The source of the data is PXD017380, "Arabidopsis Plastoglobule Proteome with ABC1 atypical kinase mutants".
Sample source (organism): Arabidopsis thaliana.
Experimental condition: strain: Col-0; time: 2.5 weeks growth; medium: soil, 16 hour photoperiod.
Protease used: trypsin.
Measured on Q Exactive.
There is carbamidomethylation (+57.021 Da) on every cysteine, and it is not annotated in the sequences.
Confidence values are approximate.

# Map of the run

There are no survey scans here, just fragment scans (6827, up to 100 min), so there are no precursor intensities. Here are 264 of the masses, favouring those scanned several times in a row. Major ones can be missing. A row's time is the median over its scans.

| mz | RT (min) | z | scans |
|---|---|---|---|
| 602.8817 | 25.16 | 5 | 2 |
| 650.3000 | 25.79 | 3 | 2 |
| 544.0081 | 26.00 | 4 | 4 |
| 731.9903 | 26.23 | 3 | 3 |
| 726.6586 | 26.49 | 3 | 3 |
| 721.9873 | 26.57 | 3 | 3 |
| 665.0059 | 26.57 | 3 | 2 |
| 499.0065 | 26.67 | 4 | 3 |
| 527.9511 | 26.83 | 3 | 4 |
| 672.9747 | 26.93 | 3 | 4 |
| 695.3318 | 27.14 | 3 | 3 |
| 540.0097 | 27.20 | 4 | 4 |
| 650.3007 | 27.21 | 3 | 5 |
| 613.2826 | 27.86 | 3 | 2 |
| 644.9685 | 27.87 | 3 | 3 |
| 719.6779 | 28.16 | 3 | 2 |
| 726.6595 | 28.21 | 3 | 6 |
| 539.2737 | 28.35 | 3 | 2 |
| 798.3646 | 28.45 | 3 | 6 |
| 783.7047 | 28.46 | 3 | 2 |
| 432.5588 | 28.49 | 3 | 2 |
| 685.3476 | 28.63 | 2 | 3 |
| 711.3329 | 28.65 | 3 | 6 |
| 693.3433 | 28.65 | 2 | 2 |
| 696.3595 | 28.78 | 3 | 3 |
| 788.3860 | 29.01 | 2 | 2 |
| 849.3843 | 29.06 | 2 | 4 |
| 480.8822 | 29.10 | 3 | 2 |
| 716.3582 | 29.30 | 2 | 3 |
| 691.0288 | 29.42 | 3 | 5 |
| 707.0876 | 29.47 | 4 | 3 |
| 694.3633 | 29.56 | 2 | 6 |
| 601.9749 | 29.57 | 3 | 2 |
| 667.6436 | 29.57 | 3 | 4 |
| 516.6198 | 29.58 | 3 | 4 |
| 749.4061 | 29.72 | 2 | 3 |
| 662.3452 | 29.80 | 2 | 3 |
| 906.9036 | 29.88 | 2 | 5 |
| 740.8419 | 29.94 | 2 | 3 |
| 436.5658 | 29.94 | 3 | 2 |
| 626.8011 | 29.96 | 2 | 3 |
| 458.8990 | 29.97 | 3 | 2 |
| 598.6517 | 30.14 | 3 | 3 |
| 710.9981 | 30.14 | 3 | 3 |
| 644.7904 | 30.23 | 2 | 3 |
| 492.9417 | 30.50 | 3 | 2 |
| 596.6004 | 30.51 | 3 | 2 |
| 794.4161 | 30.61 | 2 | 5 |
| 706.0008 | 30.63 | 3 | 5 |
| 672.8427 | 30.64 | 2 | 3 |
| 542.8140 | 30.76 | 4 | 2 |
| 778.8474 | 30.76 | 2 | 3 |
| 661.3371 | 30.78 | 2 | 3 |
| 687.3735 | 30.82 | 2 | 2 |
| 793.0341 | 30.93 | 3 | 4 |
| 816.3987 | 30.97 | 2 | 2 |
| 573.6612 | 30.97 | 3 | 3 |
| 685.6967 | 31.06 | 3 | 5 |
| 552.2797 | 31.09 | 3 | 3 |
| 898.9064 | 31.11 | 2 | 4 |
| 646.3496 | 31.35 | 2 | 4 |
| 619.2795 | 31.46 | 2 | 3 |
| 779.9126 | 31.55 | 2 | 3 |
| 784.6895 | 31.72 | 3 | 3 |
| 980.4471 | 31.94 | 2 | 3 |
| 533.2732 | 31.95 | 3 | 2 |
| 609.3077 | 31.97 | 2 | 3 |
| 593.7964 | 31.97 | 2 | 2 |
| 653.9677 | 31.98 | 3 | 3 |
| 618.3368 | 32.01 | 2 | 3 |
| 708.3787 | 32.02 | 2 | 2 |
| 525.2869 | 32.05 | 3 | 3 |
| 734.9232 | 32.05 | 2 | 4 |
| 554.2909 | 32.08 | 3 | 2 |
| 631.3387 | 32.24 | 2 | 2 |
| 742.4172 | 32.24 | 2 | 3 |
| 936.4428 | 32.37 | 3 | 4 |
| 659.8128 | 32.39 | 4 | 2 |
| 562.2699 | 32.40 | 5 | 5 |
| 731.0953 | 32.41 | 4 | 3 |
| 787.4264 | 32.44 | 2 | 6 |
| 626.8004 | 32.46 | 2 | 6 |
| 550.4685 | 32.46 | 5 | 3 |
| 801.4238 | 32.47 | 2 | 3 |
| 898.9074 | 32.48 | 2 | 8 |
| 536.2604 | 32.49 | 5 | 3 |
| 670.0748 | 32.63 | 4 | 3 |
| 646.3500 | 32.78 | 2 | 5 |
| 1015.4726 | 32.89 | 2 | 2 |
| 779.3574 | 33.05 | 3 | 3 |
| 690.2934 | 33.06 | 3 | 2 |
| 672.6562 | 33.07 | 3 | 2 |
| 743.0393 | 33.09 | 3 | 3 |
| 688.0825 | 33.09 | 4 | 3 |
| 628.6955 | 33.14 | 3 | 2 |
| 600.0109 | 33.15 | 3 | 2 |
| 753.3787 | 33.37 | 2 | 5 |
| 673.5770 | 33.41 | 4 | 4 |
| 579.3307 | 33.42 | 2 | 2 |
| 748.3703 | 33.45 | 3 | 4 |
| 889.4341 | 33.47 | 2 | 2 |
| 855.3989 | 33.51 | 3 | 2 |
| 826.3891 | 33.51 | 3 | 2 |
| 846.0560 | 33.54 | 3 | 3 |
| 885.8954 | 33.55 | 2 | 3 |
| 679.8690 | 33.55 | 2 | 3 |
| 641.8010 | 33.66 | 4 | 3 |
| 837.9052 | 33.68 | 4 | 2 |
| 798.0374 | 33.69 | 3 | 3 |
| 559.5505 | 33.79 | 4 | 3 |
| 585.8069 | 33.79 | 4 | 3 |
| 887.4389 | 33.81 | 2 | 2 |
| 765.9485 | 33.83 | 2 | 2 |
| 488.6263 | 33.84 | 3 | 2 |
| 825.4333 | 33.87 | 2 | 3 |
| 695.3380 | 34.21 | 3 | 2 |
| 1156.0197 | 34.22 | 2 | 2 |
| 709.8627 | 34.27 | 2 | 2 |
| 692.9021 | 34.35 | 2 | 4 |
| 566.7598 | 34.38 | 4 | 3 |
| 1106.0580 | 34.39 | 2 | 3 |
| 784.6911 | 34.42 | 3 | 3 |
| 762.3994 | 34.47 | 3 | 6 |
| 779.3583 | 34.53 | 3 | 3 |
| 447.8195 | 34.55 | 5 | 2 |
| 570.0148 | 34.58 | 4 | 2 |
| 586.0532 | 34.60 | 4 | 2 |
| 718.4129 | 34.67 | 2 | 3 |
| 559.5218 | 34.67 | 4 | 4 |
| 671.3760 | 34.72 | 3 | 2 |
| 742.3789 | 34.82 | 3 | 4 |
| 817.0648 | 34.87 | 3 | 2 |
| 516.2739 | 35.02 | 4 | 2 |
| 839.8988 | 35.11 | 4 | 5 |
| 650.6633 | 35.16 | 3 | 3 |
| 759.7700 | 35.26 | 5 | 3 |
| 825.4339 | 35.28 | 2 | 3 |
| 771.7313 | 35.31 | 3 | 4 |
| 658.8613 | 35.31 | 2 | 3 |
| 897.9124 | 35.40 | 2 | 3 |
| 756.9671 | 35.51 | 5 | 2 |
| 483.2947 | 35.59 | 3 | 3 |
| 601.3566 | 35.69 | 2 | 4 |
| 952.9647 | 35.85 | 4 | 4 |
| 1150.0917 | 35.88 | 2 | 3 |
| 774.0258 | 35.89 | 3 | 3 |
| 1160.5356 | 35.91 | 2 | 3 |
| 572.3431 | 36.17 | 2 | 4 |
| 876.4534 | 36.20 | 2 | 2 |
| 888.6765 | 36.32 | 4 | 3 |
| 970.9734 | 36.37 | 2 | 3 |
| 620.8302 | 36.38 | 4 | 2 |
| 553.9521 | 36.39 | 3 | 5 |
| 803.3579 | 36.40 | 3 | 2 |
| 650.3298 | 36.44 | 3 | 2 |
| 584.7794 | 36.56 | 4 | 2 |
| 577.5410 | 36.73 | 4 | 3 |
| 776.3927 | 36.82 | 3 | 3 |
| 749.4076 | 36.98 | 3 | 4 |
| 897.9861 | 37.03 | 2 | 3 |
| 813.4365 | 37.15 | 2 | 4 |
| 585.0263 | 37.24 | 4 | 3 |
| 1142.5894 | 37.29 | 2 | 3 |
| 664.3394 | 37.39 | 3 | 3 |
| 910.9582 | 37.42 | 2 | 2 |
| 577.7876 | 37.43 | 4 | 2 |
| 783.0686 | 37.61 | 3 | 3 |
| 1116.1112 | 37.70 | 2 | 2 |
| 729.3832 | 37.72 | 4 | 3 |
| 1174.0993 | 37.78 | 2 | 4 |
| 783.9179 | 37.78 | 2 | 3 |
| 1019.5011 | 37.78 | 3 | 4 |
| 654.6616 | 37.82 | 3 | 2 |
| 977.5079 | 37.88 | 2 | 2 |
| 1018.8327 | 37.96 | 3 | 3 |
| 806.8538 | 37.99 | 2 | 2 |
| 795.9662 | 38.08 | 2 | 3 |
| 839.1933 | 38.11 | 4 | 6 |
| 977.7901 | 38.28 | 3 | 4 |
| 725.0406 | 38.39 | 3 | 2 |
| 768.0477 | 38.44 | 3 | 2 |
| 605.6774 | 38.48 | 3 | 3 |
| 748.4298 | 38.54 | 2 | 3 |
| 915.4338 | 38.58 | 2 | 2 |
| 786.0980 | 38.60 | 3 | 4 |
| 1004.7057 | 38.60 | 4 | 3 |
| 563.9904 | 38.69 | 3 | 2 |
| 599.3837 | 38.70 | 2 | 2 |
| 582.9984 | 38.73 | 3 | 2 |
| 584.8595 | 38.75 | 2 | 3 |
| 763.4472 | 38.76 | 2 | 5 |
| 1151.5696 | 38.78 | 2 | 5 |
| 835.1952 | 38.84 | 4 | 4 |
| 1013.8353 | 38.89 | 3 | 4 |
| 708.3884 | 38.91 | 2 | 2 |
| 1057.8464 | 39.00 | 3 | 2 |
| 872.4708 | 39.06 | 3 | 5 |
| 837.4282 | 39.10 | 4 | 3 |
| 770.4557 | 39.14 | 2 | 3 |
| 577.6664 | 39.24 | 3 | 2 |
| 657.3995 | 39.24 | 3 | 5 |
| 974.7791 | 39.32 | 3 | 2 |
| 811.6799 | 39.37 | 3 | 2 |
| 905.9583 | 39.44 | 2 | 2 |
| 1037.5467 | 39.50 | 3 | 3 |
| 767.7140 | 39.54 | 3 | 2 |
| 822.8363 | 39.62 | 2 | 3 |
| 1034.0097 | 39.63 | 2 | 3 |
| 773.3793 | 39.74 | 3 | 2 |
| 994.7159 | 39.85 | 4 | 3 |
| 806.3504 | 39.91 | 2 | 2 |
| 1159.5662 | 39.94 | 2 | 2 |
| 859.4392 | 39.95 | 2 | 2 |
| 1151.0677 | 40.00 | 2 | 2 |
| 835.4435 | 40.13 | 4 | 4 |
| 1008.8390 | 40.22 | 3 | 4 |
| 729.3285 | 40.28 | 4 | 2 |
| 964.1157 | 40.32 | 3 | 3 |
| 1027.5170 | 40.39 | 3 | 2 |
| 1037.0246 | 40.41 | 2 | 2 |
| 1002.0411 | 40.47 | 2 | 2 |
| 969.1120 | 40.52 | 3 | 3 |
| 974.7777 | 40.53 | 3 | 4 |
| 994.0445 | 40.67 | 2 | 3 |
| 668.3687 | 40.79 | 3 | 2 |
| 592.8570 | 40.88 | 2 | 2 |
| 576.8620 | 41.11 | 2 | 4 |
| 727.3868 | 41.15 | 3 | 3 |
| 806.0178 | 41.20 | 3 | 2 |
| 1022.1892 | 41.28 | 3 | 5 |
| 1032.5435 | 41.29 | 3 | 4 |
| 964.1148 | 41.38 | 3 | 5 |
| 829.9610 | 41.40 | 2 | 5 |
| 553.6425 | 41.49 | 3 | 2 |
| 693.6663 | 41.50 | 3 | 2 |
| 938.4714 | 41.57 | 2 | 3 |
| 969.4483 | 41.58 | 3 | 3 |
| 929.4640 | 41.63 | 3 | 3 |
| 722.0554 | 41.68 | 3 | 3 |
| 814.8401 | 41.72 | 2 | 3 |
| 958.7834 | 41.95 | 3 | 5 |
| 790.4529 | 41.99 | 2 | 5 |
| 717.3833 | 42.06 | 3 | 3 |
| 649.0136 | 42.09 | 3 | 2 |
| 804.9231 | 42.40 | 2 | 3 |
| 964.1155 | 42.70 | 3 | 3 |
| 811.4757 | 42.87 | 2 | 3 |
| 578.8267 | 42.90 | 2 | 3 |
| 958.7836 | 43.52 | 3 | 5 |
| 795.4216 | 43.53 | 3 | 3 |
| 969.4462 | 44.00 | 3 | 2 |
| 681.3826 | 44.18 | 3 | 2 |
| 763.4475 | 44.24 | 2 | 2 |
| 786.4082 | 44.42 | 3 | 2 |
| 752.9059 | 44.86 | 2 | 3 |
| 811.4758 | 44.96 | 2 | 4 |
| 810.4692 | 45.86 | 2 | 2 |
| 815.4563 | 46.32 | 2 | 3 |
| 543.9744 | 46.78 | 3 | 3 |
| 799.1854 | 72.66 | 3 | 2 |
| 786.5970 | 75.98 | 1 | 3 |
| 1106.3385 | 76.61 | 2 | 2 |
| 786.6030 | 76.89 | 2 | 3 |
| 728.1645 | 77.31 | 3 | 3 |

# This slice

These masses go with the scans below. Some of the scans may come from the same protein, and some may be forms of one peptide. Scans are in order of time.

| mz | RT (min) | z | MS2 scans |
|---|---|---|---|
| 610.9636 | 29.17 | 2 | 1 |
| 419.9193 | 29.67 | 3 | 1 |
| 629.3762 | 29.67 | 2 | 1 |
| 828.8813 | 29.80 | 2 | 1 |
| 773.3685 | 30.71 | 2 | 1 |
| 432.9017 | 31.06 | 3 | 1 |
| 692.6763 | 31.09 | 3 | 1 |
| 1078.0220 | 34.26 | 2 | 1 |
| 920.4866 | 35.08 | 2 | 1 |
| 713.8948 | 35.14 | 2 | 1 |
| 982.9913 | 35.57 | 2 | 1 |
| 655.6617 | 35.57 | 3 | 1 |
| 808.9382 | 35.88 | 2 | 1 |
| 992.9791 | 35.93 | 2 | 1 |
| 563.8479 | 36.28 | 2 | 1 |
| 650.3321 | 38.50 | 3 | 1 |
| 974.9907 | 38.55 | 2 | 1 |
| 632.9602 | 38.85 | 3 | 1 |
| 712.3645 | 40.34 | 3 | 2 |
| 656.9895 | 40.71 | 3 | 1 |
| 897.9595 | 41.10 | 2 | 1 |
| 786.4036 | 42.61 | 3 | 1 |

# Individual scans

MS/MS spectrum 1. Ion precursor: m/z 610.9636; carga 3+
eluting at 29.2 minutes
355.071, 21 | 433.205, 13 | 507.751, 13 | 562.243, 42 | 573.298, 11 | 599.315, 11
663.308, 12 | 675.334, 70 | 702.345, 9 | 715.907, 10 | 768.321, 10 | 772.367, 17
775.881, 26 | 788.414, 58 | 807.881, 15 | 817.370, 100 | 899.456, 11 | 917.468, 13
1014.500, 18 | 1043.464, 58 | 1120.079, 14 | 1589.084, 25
Assignment: ERLSSEDPELLEEER
Reliability: very high
Explained peaks: 433.205 = y3, 507.751 = y8²⁺, 562.243 = y4, 573.298 = b5, 675.334 = y5, 702.345 = b6, 788.414 = y6, 817.370 = b7, 899.456 = y7-H2O, 917.468 = y7, 1014.500 = y8, 1043.464 = b9

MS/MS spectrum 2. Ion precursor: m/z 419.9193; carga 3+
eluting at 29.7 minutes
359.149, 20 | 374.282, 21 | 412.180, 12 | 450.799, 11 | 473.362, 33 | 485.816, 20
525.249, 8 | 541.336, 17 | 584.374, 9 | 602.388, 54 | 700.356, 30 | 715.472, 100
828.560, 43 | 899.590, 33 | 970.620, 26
Assignment: ASEAAILEVVKK
Reliability: very high
Explained peaks: 374.282 = y3, 412.180 = b5-H2O, 485.816 = y9²⁺, 541.336 = y10-H2O²⁺, 584.374 = y5-H2O, 602.388 = y5, 715.472 = y6, 828.560 = y7, 899.590 = y8, 970.620 = y9

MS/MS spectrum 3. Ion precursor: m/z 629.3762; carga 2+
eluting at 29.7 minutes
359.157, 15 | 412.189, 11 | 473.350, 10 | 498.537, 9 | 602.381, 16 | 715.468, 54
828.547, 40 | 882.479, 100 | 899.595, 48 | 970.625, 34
Same neutral mass as scan 2, in a different charge state and at about the same time. Recurring here: scan 2's y5, y6, y7, y8 and y9.
Assignment: ASEAAILEVVKK
Reliability: very high
Explained peaks: 359.157 = b4, 412.189 = b5-H2O, 473.350 = y4, 602.381 = y5, 715.468 = y6, 828.547 = y7, 899.595 = y8, 970.625 = y9

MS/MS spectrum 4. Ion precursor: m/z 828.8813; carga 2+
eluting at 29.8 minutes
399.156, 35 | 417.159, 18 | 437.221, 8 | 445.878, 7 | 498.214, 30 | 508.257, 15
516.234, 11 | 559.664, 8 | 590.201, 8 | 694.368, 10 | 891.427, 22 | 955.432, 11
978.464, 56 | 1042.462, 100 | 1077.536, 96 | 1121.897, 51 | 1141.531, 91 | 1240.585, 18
Assignment: ADETVVSNM[Oxidation]SVAFDR
Reliability: high
Explained peaks: 399.156 = b4-H2O, 417.159 = b4, 437.221 = y3, 498.214 = b5-H2O, 508.257 = y4, 516.234 = b5, 891.427 = y8-CH4SO, 955.432 = y8, 978.464 = y9-CH4SO, 1042.462 = y9, 1077.536 = y10-CH4SO, 1141.531 = y10, 1240.585 = y11

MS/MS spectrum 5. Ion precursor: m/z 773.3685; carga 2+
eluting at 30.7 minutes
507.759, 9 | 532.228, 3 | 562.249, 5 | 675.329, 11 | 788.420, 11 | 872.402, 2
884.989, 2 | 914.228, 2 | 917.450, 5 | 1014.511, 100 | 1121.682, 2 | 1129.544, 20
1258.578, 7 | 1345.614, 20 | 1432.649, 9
Compared with scan 1, this peptide measures about 285.15 Da lighter. Shared peaks include scan 1's y4, y5, y6, y7, y8 and y8²⁺. Moved by the same mass: scan 1's b7 to 532.228 (b5 here).
Assignment: LSSEDPELLEEER
Reliability: very high
Explained peaks: 507.759 = y8²⁺, 532.228 = b5, 562.249 = y4, 675.329 = y5, 788.420 = y6, 917.450 = y7, 1014.511 = y8, 1129.544 = y9, 1258.578 = y10, 1345.614 = y11, 1432.649 = y12

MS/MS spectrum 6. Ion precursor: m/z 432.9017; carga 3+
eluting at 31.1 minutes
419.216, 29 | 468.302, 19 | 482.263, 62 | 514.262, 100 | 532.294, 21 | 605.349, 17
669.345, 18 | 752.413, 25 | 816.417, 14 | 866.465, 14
Assignment: AVVPNFHLPM[Oxidation]R
Reliability: high
Explained peaks: 482.263 = y8-CH4SO²⁺, 514.262 = y8²⁺, 532.294 = y4, 605.349 = y5-CH4SO, 669.345 = y5, 816.417 = y6, 866.465 = y7-CH4SO

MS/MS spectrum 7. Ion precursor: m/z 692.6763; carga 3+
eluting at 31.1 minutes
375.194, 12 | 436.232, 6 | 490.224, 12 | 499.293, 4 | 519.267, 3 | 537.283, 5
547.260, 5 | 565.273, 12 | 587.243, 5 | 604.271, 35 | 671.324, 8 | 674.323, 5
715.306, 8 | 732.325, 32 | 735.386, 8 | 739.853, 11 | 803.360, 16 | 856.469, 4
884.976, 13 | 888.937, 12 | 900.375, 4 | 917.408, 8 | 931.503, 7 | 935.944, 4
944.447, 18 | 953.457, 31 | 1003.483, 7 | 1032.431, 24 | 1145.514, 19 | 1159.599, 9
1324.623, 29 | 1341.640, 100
Assignment: GLENLAHPVLDNAQNDAER
Reliability: very high
Explained peaks: 375.194 = y3, 436.232 = internal NLAH, 490.224 = y4, 587.243 = y5-NH3, 604.271 = y5, 671.324 = y12²⁺, 715.306 = y6-NH3, 732.325 = y6, 735.386 = b7, 739.853 = y13²⁺, 803.360 = y7, 888.937 = y16²⁺, 900.375 = y8-NH3, 917.408 = y8, 931.503 = b9, 944.447 = y17-H2O²⁺, 953.457 = y17²⁺, 1032.431 = y9, 1145.514 = y10, 1159.599 = b11, 1324.623 = y12-NH3, 1341.640 = y12

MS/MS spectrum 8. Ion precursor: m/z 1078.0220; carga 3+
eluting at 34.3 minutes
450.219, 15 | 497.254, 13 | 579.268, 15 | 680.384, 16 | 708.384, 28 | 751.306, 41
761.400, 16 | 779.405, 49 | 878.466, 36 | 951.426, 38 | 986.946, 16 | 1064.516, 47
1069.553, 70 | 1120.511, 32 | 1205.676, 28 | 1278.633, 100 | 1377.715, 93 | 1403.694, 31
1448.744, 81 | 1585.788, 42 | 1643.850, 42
Assignment: no reliable match
Some peaks fit a peptide that may have been co-isolated: ELLSAGHAVTILTVGDESSEK, 2+, precursor 1078.56. Ions: 450.219 = y4, 751.306 = y7, 779.405 = b8, 951.426 = y9, 1064.516 = y10, 1377.715 = y13, 1448.744 = y14

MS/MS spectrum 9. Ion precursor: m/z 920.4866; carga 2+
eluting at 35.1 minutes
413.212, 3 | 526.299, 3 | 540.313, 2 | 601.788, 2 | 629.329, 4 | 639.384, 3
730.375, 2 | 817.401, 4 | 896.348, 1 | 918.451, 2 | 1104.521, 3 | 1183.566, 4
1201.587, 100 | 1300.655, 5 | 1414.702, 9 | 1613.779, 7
Assignment: LIAQNVPWTSTPEDIR
Reliability: very high
Explained peaks: 413.212 = internal AQNV, 540.313 = b5, 629.329 = y5, 639.384 = b6, 730.375 = y6, 817.401 = y7, 918.451 = y8, 1104.521 = y9, 1183.566 = y10-H2O, 1201.587 = y10, 1300.655 = y11, 1414.702 = y12, 1613.779 = y14

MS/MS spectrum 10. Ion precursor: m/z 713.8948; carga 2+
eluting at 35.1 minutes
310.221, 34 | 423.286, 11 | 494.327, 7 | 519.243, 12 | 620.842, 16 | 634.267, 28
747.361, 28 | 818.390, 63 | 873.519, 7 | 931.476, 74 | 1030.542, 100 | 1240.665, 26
Assignment: SVPIVLAIDDEQK
Reliability: very high
Explained peaks: 519.243 = y4, 620.842 = y11²⁺, 634.267 = y5, 747.361 = y6, 818.390 = y7, 931.476 = y8, 1030.542 = y9, 1240.665 = y11

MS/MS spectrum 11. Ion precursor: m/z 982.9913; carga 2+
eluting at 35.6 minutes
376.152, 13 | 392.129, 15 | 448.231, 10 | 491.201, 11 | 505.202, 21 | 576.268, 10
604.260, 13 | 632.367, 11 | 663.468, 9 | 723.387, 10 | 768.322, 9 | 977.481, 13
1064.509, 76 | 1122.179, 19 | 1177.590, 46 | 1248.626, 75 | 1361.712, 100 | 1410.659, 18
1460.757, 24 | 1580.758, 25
Assignment: IM[Oxidation]DEVIAISSEEAIETAK
Reliability: high
Explained peaks: 376.152 = b3, 505.202 = b4, 576.268 = a5, 604.260 = b5, 632.367 = y6, 977.481 = y9, 1064.509 = y10, 1177.590 = y11, 1248.626 = y12, 1361.712 = y13, 1460.757 = y14

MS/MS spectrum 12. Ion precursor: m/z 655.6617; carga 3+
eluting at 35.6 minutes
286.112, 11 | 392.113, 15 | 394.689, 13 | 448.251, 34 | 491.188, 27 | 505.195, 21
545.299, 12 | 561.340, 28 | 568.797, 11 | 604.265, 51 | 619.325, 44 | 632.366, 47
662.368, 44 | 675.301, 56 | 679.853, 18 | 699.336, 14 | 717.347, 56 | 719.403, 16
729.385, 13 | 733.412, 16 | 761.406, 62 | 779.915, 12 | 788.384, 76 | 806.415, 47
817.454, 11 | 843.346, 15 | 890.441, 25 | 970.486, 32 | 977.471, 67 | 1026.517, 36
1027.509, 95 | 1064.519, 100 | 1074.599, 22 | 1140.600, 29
Same neutral mass as scan 11, at another charge and at about the same time. Shared peaks include scan 11's b4, b5, y6, y9 and y10.
Assignment: IM[Oxidation]DEVIAISSEEAIETAK
Reliability: very high
Explained peaks: 392.113 = internal M[Oxidation]DE, 505.195 = b4, 604.265 = b5, 632.366 = y6, 699.336 = b6-H2O, 717.347 = b6, 761.406 = y7, 788.384 = b7, 890.441 = y8, 970.486 = b9-H2O, 977.471 = y9, 1064.519 = y10

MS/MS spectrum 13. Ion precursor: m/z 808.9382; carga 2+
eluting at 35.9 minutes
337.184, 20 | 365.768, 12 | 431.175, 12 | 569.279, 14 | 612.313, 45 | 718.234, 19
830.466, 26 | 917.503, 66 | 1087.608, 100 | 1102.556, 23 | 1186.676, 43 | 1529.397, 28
Assignment: EGLMVGISSGAAAAAAIK
Reliability: low
Explained peaks: 569.279 = b6-H2O, 830.466 = y10, 917.503 = y11, 1087.608 = y13, 1186.676 = y14

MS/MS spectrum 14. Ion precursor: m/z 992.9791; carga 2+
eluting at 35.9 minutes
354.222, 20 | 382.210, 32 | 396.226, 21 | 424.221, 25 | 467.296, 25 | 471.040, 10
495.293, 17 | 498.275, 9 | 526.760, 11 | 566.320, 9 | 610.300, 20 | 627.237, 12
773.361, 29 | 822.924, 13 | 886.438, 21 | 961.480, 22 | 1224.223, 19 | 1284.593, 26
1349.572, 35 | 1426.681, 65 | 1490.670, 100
Assignment: LPANVAAGM[Oxidation]EELYWNYK
Reliability: high
Explained peaks: 382.210 = internal PANV, 396.226 = b4, 424.221 = y3, 467.296 = a5, 495.293 = b5, 566.320 = b6, 610.300 = y4, 773.361 = y5, 886.438 = y6, 1284.593 = y10-CH4SO, 1490.670 = y12

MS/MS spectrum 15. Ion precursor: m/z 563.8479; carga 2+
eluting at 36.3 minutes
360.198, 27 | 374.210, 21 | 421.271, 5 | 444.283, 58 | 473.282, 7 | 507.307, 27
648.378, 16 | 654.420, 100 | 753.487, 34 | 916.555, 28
Assignment: LPYVPLPLSK
Reliability: very high
Explained peaks: 374.210 = b3, 444.283 = y4, 473.282 = b4, 507.307 = y9²⁺, 654.420 = y6, 753.487 = y7, 916.555 = y8

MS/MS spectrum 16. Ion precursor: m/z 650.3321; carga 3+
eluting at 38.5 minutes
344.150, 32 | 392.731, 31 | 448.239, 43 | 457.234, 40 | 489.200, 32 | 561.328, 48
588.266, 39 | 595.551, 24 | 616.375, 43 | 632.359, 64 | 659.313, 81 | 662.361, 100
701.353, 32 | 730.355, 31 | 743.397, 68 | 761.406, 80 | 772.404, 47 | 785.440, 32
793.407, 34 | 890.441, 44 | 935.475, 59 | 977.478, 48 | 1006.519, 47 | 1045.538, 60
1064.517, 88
Compared with scan 12, this peptide measures about 15.99 Da lighter. The peaks in common include scan 12's y6, y7, y8, y9 and y10. Shifted by that mass: that scan's b4 to 489.200, b5 to 588.266, b6 to 701.353, b7 to 772.404.
Assignment: IMDEVIAISSEEAIETAK
Reliability: very high
Explained peaks: 448.239 = y4, 489.200 = b4, 561.328 = y5, 588.266 = b5, 632.359 = y6, 701.353 = b6, 743.397 = y7-H2O, 761.406 = y7, 772.404 = b7, 890.441 = y8, 977.478 = y9, 1064.517 = y10
Further peaks fit a co-eluting peptide: LTGITGGDQVAAAMGIYGPR, 3+, precursor 650.00. Ions: 662.361 = y6, 793.407 = y7, 935.475 = y9, 1006.519 = y10

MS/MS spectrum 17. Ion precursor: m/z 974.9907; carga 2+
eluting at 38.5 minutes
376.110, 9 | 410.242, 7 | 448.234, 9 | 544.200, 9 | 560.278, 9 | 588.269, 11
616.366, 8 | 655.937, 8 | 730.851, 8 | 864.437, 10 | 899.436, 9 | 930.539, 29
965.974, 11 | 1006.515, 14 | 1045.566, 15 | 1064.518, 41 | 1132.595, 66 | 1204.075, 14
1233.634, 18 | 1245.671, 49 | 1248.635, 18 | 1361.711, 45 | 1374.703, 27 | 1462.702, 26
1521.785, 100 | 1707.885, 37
Same neutral mass as scan 16, at another charge and at about the same time. The peaks in common include scan 16's b5, y4 and y10.
Assignment: IMDEVIAISSEEAIETAK
Reliability: low
Explained peaks: 448.234 = y4, 588.269 = b5, 965.974 = precursor-H2O²⁺, 1064.518 = y10, 1248.635 = y12, 1361.711 = y13
Further peaks fit a co-eluting peptide: IQSVFELSDGSGLAVTVAR, 2+, precursor 975.03. Ions: 930.539 = y10, 1045.566 = y11, 1132.595 = y12, 1245.671 = y13, 1521.785 = y15, 1707.885 = y17

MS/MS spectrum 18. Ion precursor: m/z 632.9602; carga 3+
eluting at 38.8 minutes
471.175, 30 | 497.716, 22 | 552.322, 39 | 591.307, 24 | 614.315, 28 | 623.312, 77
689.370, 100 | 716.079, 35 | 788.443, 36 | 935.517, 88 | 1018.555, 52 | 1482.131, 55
Assignment: EPFDYYM[Oxidation]FVHTYIR
Reliability: high
Explained peaks: 552.322 = y4, 614.315 = y9-H2O²⁺, 623.312 = y9²⁺, 689.370 = y5, 788.443 = y6, 935.517 = y7, 1018.555 = y8-CH4SO

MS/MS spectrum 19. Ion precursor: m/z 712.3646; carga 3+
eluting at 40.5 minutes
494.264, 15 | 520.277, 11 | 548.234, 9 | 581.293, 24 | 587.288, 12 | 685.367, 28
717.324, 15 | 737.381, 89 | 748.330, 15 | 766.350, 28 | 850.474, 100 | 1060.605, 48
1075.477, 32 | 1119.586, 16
Assignment: FEGITM[Oxidation]APPDPILGVSEAFK
Reliability: high
Explained peaks: 494.264 = y4, 520.277 = internal PPDPI, 581.293 = y5, 685.367 = y13²⁺, 737.381 = y7, 748.330 = b7-H2O, 766.350 = b7, 850.474 = y8, 1060.605 = y10, 1075.477 = b10

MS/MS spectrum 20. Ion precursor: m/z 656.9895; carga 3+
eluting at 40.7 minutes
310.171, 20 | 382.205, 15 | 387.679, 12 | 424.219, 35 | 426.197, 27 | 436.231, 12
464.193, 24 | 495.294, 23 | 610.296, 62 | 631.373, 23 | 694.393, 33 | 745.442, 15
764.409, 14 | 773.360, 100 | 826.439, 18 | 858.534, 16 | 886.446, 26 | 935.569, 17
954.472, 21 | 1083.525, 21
Relative to scan 14, this peptide measures about 16.00 Da lighter. Shared peaks include scan 14's b5, y3, y4, y5 and y6.
Assignment: LPANVAAGMEELYWNYK
Reliability: very high
Explained peaks: 310.171 = y2, 424.219 = y3, 464.193 = internal YWN, 495.294 = b5, 610.296 = y4, 694.393 = b8, 773.360 = y5, 886.446 = y6, 954.472 = b10, 1083.525 = b11

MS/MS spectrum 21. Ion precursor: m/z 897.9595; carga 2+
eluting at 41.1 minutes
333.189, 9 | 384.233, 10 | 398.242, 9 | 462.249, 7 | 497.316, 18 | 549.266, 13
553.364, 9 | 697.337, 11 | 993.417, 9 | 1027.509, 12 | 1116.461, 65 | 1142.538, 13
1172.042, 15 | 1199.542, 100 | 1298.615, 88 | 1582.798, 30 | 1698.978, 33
Assignment: IVANVVGDVTMFSEWK
Reliability: high
Explained peaks: 333.189 = y2, 398.242 = b4, 497.316 = b5, 549.266 = y4, 1027.509 = y8, 1142.538 = y9, 1199.542 = y10, 1298.615 = y11

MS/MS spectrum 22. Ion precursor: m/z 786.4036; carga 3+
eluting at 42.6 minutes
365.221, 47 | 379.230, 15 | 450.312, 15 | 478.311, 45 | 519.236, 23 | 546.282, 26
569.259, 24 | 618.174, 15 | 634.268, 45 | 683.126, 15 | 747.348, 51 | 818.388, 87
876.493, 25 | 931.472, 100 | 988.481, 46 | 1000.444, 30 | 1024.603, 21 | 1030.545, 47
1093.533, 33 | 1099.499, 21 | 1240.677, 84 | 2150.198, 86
Compared with scan 10, this peptide measures about 930.41 Da heavier. The peaks in common include scan 10's y4, y5, y6, y7, y8, y9 and y11.
Assignment: LDDGSVVNMSVPIVLAIDDEQK
Reliability: high
Explained peaks: 519.236 = y4, 569.259 = b6-H2O, 634.268 = y5, 747.348 = y6, 818.388 = y7, 931.472 = y8, 1000.444 = b10-H2O, 1030.545 = y9, 1099.499 = b11-H2O, 1240.677 = y11

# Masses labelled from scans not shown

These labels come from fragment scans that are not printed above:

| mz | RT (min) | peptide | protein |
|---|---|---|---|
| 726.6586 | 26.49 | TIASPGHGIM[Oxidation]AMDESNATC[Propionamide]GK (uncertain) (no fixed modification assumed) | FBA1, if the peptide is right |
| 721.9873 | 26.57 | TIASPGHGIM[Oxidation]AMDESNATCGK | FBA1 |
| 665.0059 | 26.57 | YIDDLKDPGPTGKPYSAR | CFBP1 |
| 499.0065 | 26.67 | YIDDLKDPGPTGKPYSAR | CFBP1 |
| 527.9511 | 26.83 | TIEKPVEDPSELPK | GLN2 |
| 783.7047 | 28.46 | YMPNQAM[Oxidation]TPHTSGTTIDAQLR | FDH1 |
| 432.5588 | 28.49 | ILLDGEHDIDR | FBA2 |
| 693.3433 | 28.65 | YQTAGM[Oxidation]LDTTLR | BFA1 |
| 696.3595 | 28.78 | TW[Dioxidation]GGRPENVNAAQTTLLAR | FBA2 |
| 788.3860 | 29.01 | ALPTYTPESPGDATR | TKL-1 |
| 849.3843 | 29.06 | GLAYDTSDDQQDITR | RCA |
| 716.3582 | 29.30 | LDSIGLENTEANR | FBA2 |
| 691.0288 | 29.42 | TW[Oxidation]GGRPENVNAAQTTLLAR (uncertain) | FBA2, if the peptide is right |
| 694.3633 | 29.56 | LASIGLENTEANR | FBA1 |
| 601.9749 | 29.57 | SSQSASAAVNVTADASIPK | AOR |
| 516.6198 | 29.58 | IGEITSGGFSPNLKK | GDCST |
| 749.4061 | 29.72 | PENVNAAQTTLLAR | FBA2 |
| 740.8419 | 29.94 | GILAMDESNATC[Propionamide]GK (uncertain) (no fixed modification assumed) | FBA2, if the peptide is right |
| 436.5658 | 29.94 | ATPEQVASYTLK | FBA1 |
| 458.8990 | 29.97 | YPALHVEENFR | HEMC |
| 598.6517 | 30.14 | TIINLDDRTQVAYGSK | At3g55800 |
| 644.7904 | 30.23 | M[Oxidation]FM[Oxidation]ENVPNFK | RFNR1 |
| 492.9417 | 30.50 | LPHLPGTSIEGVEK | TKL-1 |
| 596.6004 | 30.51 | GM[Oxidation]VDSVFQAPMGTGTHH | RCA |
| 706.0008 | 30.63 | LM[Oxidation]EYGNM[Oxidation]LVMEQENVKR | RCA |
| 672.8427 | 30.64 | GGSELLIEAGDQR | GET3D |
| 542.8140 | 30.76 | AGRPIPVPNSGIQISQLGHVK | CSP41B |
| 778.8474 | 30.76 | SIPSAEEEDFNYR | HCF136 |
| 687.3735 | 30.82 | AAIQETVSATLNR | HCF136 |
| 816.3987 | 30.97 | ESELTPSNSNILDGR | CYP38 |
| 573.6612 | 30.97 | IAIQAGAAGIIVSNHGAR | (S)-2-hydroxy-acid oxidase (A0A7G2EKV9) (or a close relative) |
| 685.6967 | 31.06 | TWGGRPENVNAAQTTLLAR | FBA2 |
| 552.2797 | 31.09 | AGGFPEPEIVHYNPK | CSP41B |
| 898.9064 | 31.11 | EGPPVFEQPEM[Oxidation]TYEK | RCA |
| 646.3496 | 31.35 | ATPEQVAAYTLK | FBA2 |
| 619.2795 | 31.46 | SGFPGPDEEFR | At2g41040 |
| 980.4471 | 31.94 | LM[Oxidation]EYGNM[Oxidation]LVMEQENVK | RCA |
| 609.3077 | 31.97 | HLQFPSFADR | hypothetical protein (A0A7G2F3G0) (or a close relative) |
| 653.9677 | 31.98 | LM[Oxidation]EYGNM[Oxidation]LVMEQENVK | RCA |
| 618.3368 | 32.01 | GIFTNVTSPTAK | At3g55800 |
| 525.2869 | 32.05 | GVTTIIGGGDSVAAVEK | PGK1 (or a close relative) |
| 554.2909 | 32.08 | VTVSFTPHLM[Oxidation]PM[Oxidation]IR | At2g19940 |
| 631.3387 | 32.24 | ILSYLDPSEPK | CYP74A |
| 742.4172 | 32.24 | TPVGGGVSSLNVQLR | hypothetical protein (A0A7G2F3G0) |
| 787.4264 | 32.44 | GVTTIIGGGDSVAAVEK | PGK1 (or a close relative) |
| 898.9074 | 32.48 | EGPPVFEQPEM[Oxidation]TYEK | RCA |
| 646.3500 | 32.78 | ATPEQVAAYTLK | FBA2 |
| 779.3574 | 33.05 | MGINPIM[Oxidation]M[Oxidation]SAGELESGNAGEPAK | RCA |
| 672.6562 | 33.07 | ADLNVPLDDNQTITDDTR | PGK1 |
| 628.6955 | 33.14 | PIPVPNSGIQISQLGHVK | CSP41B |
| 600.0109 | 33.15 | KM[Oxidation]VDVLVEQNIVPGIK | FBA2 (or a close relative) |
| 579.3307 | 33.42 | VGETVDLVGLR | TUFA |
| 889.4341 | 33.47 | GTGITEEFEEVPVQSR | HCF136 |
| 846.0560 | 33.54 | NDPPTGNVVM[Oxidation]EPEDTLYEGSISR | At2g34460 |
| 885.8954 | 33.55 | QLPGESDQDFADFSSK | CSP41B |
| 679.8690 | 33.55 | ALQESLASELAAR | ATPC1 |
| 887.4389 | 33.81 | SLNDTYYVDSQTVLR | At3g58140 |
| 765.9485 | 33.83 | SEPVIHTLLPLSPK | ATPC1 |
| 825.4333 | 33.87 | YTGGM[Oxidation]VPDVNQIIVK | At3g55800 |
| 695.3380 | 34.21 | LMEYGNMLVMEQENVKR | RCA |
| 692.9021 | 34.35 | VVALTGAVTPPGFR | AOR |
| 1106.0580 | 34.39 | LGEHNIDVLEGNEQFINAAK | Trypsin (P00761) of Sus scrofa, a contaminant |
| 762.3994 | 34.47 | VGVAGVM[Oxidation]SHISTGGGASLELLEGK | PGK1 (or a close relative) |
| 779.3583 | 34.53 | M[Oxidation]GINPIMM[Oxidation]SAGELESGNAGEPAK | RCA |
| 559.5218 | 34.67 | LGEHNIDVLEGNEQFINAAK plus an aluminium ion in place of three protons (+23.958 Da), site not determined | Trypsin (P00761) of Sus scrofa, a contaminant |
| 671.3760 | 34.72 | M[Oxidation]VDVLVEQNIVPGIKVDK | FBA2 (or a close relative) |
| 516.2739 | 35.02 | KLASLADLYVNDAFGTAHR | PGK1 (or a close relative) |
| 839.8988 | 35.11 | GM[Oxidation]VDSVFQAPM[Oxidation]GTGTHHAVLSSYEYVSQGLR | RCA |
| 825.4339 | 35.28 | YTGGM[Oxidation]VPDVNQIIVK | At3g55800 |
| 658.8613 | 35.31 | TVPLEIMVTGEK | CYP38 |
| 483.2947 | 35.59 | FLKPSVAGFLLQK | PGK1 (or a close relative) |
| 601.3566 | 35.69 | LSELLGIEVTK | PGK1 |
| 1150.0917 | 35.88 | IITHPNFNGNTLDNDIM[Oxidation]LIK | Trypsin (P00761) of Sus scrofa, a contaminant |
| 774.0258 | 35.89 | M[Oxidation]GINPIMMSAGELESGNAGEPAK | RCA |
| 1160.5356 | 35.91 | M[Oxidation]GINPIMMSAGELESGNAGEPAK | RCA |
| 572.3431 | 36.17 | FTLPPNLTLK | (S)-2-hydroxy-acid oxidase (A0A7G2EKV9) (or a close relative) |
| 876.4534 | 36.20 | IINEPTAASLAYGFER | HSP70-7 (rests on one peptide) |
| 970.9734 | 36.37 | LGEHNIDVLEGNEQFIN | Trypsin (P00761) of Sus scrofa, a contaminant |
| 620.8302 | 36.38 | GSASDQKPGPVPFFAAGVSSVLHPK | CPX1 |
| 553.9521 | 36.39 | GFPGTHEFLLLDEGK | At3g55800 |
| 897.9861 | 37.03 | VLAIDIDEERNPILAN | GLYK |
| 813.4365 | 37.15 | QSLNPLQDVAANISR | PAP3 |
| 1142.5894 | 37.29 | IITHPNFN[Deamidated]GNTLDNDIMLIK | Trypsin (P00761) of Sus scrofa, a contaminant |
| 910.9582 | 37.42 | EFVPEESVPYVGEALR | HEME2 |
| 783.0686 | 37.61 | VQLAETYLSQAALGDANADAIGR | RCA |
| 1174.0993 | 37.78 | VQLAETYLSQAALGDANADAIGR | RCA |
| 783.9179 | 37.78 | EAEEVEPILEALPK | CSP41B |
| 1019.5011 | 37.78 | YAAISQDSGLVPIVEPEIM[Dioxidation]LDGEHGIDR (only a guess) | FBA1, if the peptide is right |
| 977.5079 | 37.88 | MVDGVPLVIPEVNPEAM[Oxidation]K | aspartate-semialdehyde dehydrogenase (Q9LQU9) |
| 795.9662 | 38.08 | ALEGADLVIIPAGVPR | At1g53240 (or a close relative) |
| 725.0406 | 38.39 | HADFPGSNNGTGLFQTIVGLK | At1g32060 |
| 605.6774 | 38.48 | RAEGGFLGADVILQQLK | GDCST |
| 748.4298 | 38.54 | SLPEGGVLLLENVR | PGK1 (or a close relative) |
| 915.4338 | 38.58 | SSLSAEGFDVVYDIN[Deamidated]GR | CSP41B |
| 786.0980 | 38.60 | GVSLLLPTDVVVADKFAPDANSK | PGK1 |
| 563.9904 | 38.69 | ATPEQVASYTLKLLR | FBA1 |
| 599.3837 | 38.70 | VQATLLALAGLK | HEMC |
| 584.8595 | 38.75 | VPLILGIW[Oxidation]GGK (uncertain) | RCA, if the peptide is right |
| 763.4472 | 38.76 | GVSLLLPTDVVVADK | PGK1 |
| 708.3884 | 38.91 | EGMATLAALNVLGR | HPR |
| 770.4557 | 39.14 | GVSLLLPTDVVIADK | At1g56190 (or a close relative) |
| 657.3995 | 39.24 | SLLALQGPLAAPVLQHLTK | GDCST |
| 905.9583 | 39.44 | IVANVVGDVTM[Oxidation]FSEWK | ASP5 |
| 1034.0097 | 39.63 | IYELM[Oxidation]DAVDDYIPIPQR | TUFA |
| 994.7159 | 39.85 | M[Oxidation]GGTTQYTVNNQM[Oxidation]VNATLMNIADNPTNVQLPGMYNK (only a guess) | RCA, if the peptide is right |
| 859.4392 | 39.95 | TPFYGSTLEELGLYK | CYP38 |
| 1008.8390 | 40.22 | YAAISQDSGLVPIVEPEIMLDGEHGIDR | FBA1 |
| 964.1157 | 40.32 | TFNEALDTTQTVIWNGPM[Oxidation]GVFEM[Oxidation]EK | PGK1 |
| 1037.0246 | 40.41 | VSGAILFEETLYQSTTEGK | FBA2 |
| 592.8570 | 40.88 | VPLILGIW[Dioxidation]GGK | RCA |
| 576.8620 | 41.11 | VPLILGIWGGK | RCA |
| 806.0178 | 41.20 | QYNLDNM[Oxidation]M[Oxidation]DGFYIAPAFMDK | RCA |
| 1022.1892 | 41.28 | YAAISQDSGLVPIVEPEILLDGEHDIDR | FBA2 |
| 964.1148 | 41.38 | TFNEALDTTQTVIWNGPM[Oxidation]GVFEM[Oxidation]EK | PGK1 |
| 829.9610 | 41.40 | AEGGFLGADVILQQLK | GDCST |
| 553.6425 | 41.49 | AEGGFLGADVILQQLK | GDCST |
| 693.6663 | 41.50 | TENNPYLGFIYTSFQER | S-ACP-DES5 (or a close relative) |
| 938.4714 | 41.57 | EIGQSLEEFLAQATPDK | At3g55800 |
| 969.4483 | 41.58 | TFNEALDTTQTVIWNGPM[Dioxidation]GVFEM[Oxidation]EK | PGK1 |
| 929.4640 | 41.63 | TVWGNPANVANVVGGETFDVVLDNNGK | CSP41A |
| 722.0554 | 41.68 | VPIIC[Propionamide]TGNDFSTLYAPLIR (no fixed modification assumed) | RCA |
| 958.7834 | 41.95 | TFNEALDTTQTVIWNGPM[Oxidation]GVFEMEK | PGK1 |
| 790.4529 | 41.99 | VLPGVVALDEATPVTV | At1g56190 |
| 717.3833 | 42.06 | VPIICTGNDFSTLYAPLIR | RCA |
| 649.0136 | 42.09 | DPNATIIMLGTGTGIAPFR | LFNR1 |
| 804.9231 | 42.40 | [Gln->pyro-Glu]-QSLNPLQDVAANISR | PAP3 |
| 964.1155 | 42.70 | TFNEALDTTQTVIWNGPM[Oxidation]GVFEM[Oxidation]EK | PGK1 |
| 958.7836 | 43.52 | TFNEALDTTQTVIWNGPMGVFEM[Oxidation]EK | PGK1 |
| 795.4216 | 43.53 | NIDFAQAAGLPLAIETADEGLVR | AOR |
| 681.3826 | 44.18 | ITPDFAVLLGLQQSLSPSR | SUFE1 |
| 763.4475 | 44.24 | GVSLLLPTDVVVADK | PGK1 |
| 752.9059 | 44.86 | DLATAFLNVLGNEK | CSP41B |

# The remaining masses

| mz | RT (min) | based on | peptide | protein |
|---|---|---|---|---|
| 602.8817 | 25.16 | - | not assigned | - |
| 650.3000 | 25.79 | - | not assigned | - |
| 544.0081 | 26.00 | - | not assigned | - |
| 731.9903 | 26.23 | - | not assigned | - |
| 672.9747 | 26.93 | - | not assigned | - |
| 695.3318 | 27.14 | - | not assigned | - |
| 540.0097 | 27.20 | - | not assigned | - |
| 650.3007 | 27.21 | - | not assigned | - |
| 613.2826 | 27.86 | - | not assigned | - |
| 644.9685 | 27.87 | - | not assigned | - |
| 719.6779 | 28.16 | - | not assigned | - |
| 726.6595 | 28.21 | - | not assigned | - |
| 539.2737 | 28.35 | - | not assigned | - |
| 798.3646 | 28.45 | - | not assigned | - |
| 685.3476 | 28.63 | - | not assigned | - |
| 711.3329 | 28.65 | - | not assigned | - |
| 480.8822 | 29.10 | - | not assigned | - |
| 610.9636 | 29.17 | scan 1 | ERLSSEDPELLEEER | DSP4 |
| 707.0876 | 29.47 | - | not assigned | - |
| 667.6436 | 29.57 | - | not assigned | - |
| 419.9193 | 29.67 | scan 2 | ASEAAILEVVKK | IMPL1 |
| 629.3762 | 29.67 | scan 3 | ASEAAILEVVKK | IMPL1 |
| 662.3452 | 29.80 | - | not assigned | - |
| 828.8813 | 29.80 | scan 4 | ADETVVSNM[Oxidation]SVAFDR | ATS1 |
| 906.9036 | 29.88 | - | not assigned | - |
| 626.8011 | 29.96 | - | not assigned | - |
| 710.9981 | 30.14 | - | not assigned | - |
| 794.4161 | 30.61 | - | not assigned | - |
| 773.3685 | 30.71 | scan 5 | LSSEDPELLEEER | DSP4 |
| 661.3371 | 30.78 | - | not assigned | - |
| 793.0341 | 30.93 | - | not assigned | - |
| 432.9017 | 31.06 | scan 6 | AVVPNFHLPM[Oxidation]R | DHDPS2 (or a close relative) |
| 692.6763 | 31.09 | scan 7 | GLENLAHPVLDNAQNDAER | BFA1 |
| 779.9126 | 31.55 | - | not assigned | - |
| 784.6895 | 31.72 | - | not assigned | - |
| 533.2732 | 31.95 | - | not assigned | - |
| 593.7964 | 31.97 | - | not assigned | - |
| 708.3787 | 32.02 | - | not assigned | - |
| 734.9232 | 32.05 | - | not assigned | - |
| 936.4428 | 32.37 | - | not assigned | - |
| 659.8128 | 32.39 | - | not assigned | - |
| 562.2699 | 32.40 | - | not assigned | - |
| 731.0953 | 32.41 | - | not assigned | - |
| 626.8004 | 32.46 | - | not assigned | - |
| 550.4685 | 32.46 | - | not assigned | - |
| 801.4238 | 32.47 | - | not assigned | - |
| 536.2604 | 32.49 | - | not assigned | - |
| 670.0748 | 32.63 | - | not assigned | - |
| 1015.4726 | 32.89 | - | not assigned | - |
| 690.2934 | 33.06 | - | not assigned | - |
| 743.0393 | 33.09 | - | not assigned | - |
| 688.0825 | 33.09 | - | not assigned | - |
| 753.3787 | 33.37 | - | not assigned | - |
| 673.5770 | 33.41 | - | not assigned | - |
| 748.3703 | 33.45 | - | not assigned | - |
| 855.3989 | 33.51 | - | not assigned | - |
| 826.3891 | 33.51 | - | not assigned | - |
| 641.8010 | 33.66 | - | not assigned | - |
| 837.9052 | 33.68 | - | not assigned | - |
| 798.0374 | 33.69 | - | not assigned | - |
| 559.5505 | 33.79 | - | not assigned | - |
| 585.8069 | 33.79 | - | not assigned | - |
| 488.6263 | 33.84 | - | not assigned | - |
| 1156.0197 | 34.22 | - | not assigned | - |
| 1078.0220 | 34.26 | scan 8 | not assigned | - |
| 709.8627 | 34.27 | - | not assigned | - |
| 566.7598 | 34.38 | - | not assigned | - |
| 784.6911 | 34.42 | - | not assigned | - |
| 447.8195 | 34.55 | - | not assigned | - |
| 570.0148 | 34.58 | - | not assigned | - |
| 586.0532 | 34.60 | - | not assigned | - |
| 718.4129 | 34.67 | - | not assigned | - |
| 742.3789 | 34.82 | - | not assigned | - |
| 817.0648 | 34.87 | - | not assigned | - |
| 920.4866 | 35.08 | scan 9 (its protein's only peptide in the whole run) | LIAQNVPWTSTPEDIR | hypothetical protein (A0A654FMW9) (rests on one peptide) |
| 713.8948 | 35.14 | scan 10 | SVPIVLAIDDEQK | APS1 |
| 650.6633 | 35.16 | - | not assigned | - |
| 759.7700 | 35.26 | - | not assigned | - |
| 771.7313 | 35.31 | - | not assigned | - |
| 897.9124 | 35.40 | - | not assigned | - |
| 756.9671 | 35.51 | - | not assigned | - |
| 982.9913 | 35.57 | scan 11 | IM[Oxidation]DEVIAISSEEAIETAK | OASC |
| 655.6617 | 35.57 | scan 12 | IM[Oxidation]DEVIAISSEEAIETAK | OASC |
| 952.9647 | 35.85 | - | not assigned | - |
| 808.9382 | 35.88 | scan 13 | EGLMVGISSGAAAAAAIK (uncertain) | OASC, if the peptide is right |
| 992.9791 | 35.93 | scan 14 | LPANVAAGM[Oxidation]EELYWNYK | ATS1 |
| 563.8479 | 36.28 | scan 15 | LPYVPLPLSK | DHDPS2 (or a close relative) |
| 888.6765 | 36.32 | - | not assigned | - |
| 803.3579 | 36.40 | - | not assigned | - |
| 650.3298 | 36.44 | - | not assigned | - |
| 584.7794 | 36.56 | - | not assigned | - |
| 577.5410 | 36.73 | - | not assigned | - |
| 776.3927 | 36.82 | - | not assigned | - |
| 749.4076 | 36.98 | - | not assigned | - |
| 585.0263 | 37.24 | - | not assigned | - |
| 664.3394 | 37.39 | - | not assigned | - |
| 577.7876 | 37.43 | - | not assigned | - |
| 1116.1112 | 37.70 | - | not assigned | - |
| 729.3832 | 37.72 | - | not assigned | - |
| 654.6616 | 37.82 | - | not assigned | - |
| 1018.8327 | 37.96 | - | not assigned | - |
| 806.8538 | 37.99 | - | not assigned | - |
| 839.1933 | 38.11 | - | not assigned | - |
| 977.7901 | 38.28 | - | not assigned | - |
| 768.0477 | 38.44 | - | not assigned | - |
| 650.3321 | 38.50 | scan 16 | IMDEVIAISSEEAIETAK | OASC |
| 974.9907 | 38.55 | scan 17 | IMDEVIAISSEEAIETAK (uncertain) | OASC, if the peptide is right |
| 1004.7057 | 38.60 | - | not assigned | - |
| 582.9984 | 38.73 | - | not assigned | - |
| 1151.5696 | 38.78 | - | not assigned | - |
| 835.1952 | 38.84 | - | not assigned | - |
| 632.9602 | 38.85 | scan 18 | EPFDYYM[Oxidation]FVHTYIR | ATS1 |
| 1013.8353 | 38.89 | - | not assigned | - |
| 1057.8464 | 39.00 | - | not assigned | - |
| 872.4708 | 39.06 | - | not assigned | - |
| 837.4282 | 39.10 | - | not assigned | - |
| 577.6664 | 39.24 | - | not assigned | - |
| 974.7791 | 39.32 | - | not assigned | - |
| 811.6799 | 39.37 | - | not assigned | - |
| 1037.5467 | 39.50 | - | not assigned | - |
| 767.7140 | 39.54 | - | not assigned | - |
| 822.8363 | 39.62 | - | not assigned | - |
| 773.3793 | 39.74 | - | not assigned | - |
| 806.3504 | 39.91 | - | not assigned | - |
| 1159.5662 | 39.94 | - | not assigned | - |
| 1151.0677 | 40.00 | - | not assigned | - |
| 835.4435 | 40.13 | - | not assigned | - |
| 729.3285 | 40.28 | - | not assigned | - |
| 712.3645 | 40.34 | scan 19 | FEGITM[Oxidation]APPDPILGVSEAFK | ASP5 |
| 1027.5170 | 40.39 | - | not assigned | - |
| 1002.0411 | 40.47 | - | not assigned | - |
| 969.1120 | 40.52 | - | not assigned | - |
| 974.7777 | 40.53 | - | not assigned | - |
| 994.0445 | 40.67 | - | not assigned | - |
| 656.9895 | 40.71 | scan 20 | LPANVAAGMEELYWNYK | ATS1 |
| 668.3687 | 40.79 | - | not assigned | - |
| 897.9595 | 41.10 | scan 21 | IVANVVGDVTMFSEWK | ASP5 |
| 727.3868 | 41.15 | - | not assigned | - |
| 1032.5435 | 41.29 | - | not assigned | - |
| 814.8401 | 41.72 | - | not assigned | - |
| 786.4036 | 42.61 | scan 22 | LDDGSVVNMSVPIVLAIDDEQK | APS1 |
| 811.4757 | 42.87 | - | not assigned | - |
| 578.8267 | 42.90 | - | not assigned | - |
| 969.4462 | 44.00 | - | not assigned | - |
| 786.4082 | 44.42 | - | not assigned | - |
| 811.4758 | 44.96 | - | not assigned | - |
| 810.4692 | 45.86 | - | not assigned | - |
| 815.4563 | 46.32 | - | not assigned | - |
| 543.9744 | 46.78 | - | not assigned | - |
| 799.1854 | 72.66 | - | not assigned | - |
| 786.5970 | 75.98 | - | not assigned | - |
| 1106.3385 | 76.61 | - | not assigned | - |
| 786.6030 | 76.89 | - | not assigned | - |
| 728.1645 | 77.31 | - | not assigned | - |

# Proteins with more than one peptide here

- Scans 1 and 5: 2 peptides of Phosphoglucan phosphatase DSP4, chloroplastic (DSP4, Q9FEB5). These scans cover residues 350-364 of its 379 residues.
- Scans 4, 14, 18 and 20: 3 peptides of Glycerol-3-phosphate acyltransferase, chloroplastic (ATS1, Q43307). These scans cover residues 120-136, 147-161 and 181-194 of its 459 residues.
- Scans 6 and 15: 2 peptides of 4-hydroxy-tetrahydrodipicolinate synthase 2, chloroplastic (DHDPS2, Q9FVC8). These scans cover residues 40-50 and 320-329 of its 365 residues. Each could also come from a close relative.
- Scans 10 and 22: 2 peptides of ATP sulfurylase 1, chloroplastic (APS1, Q9LIK9). These scans cover residues 122-143 of its 463 residues.
- Scans 19 and 21: 2 peptides of Aspartate aminotransferase, chloroplastic (ASP5, P46248). These scans cover residues 53-72 and 345-360 of its 453 residues.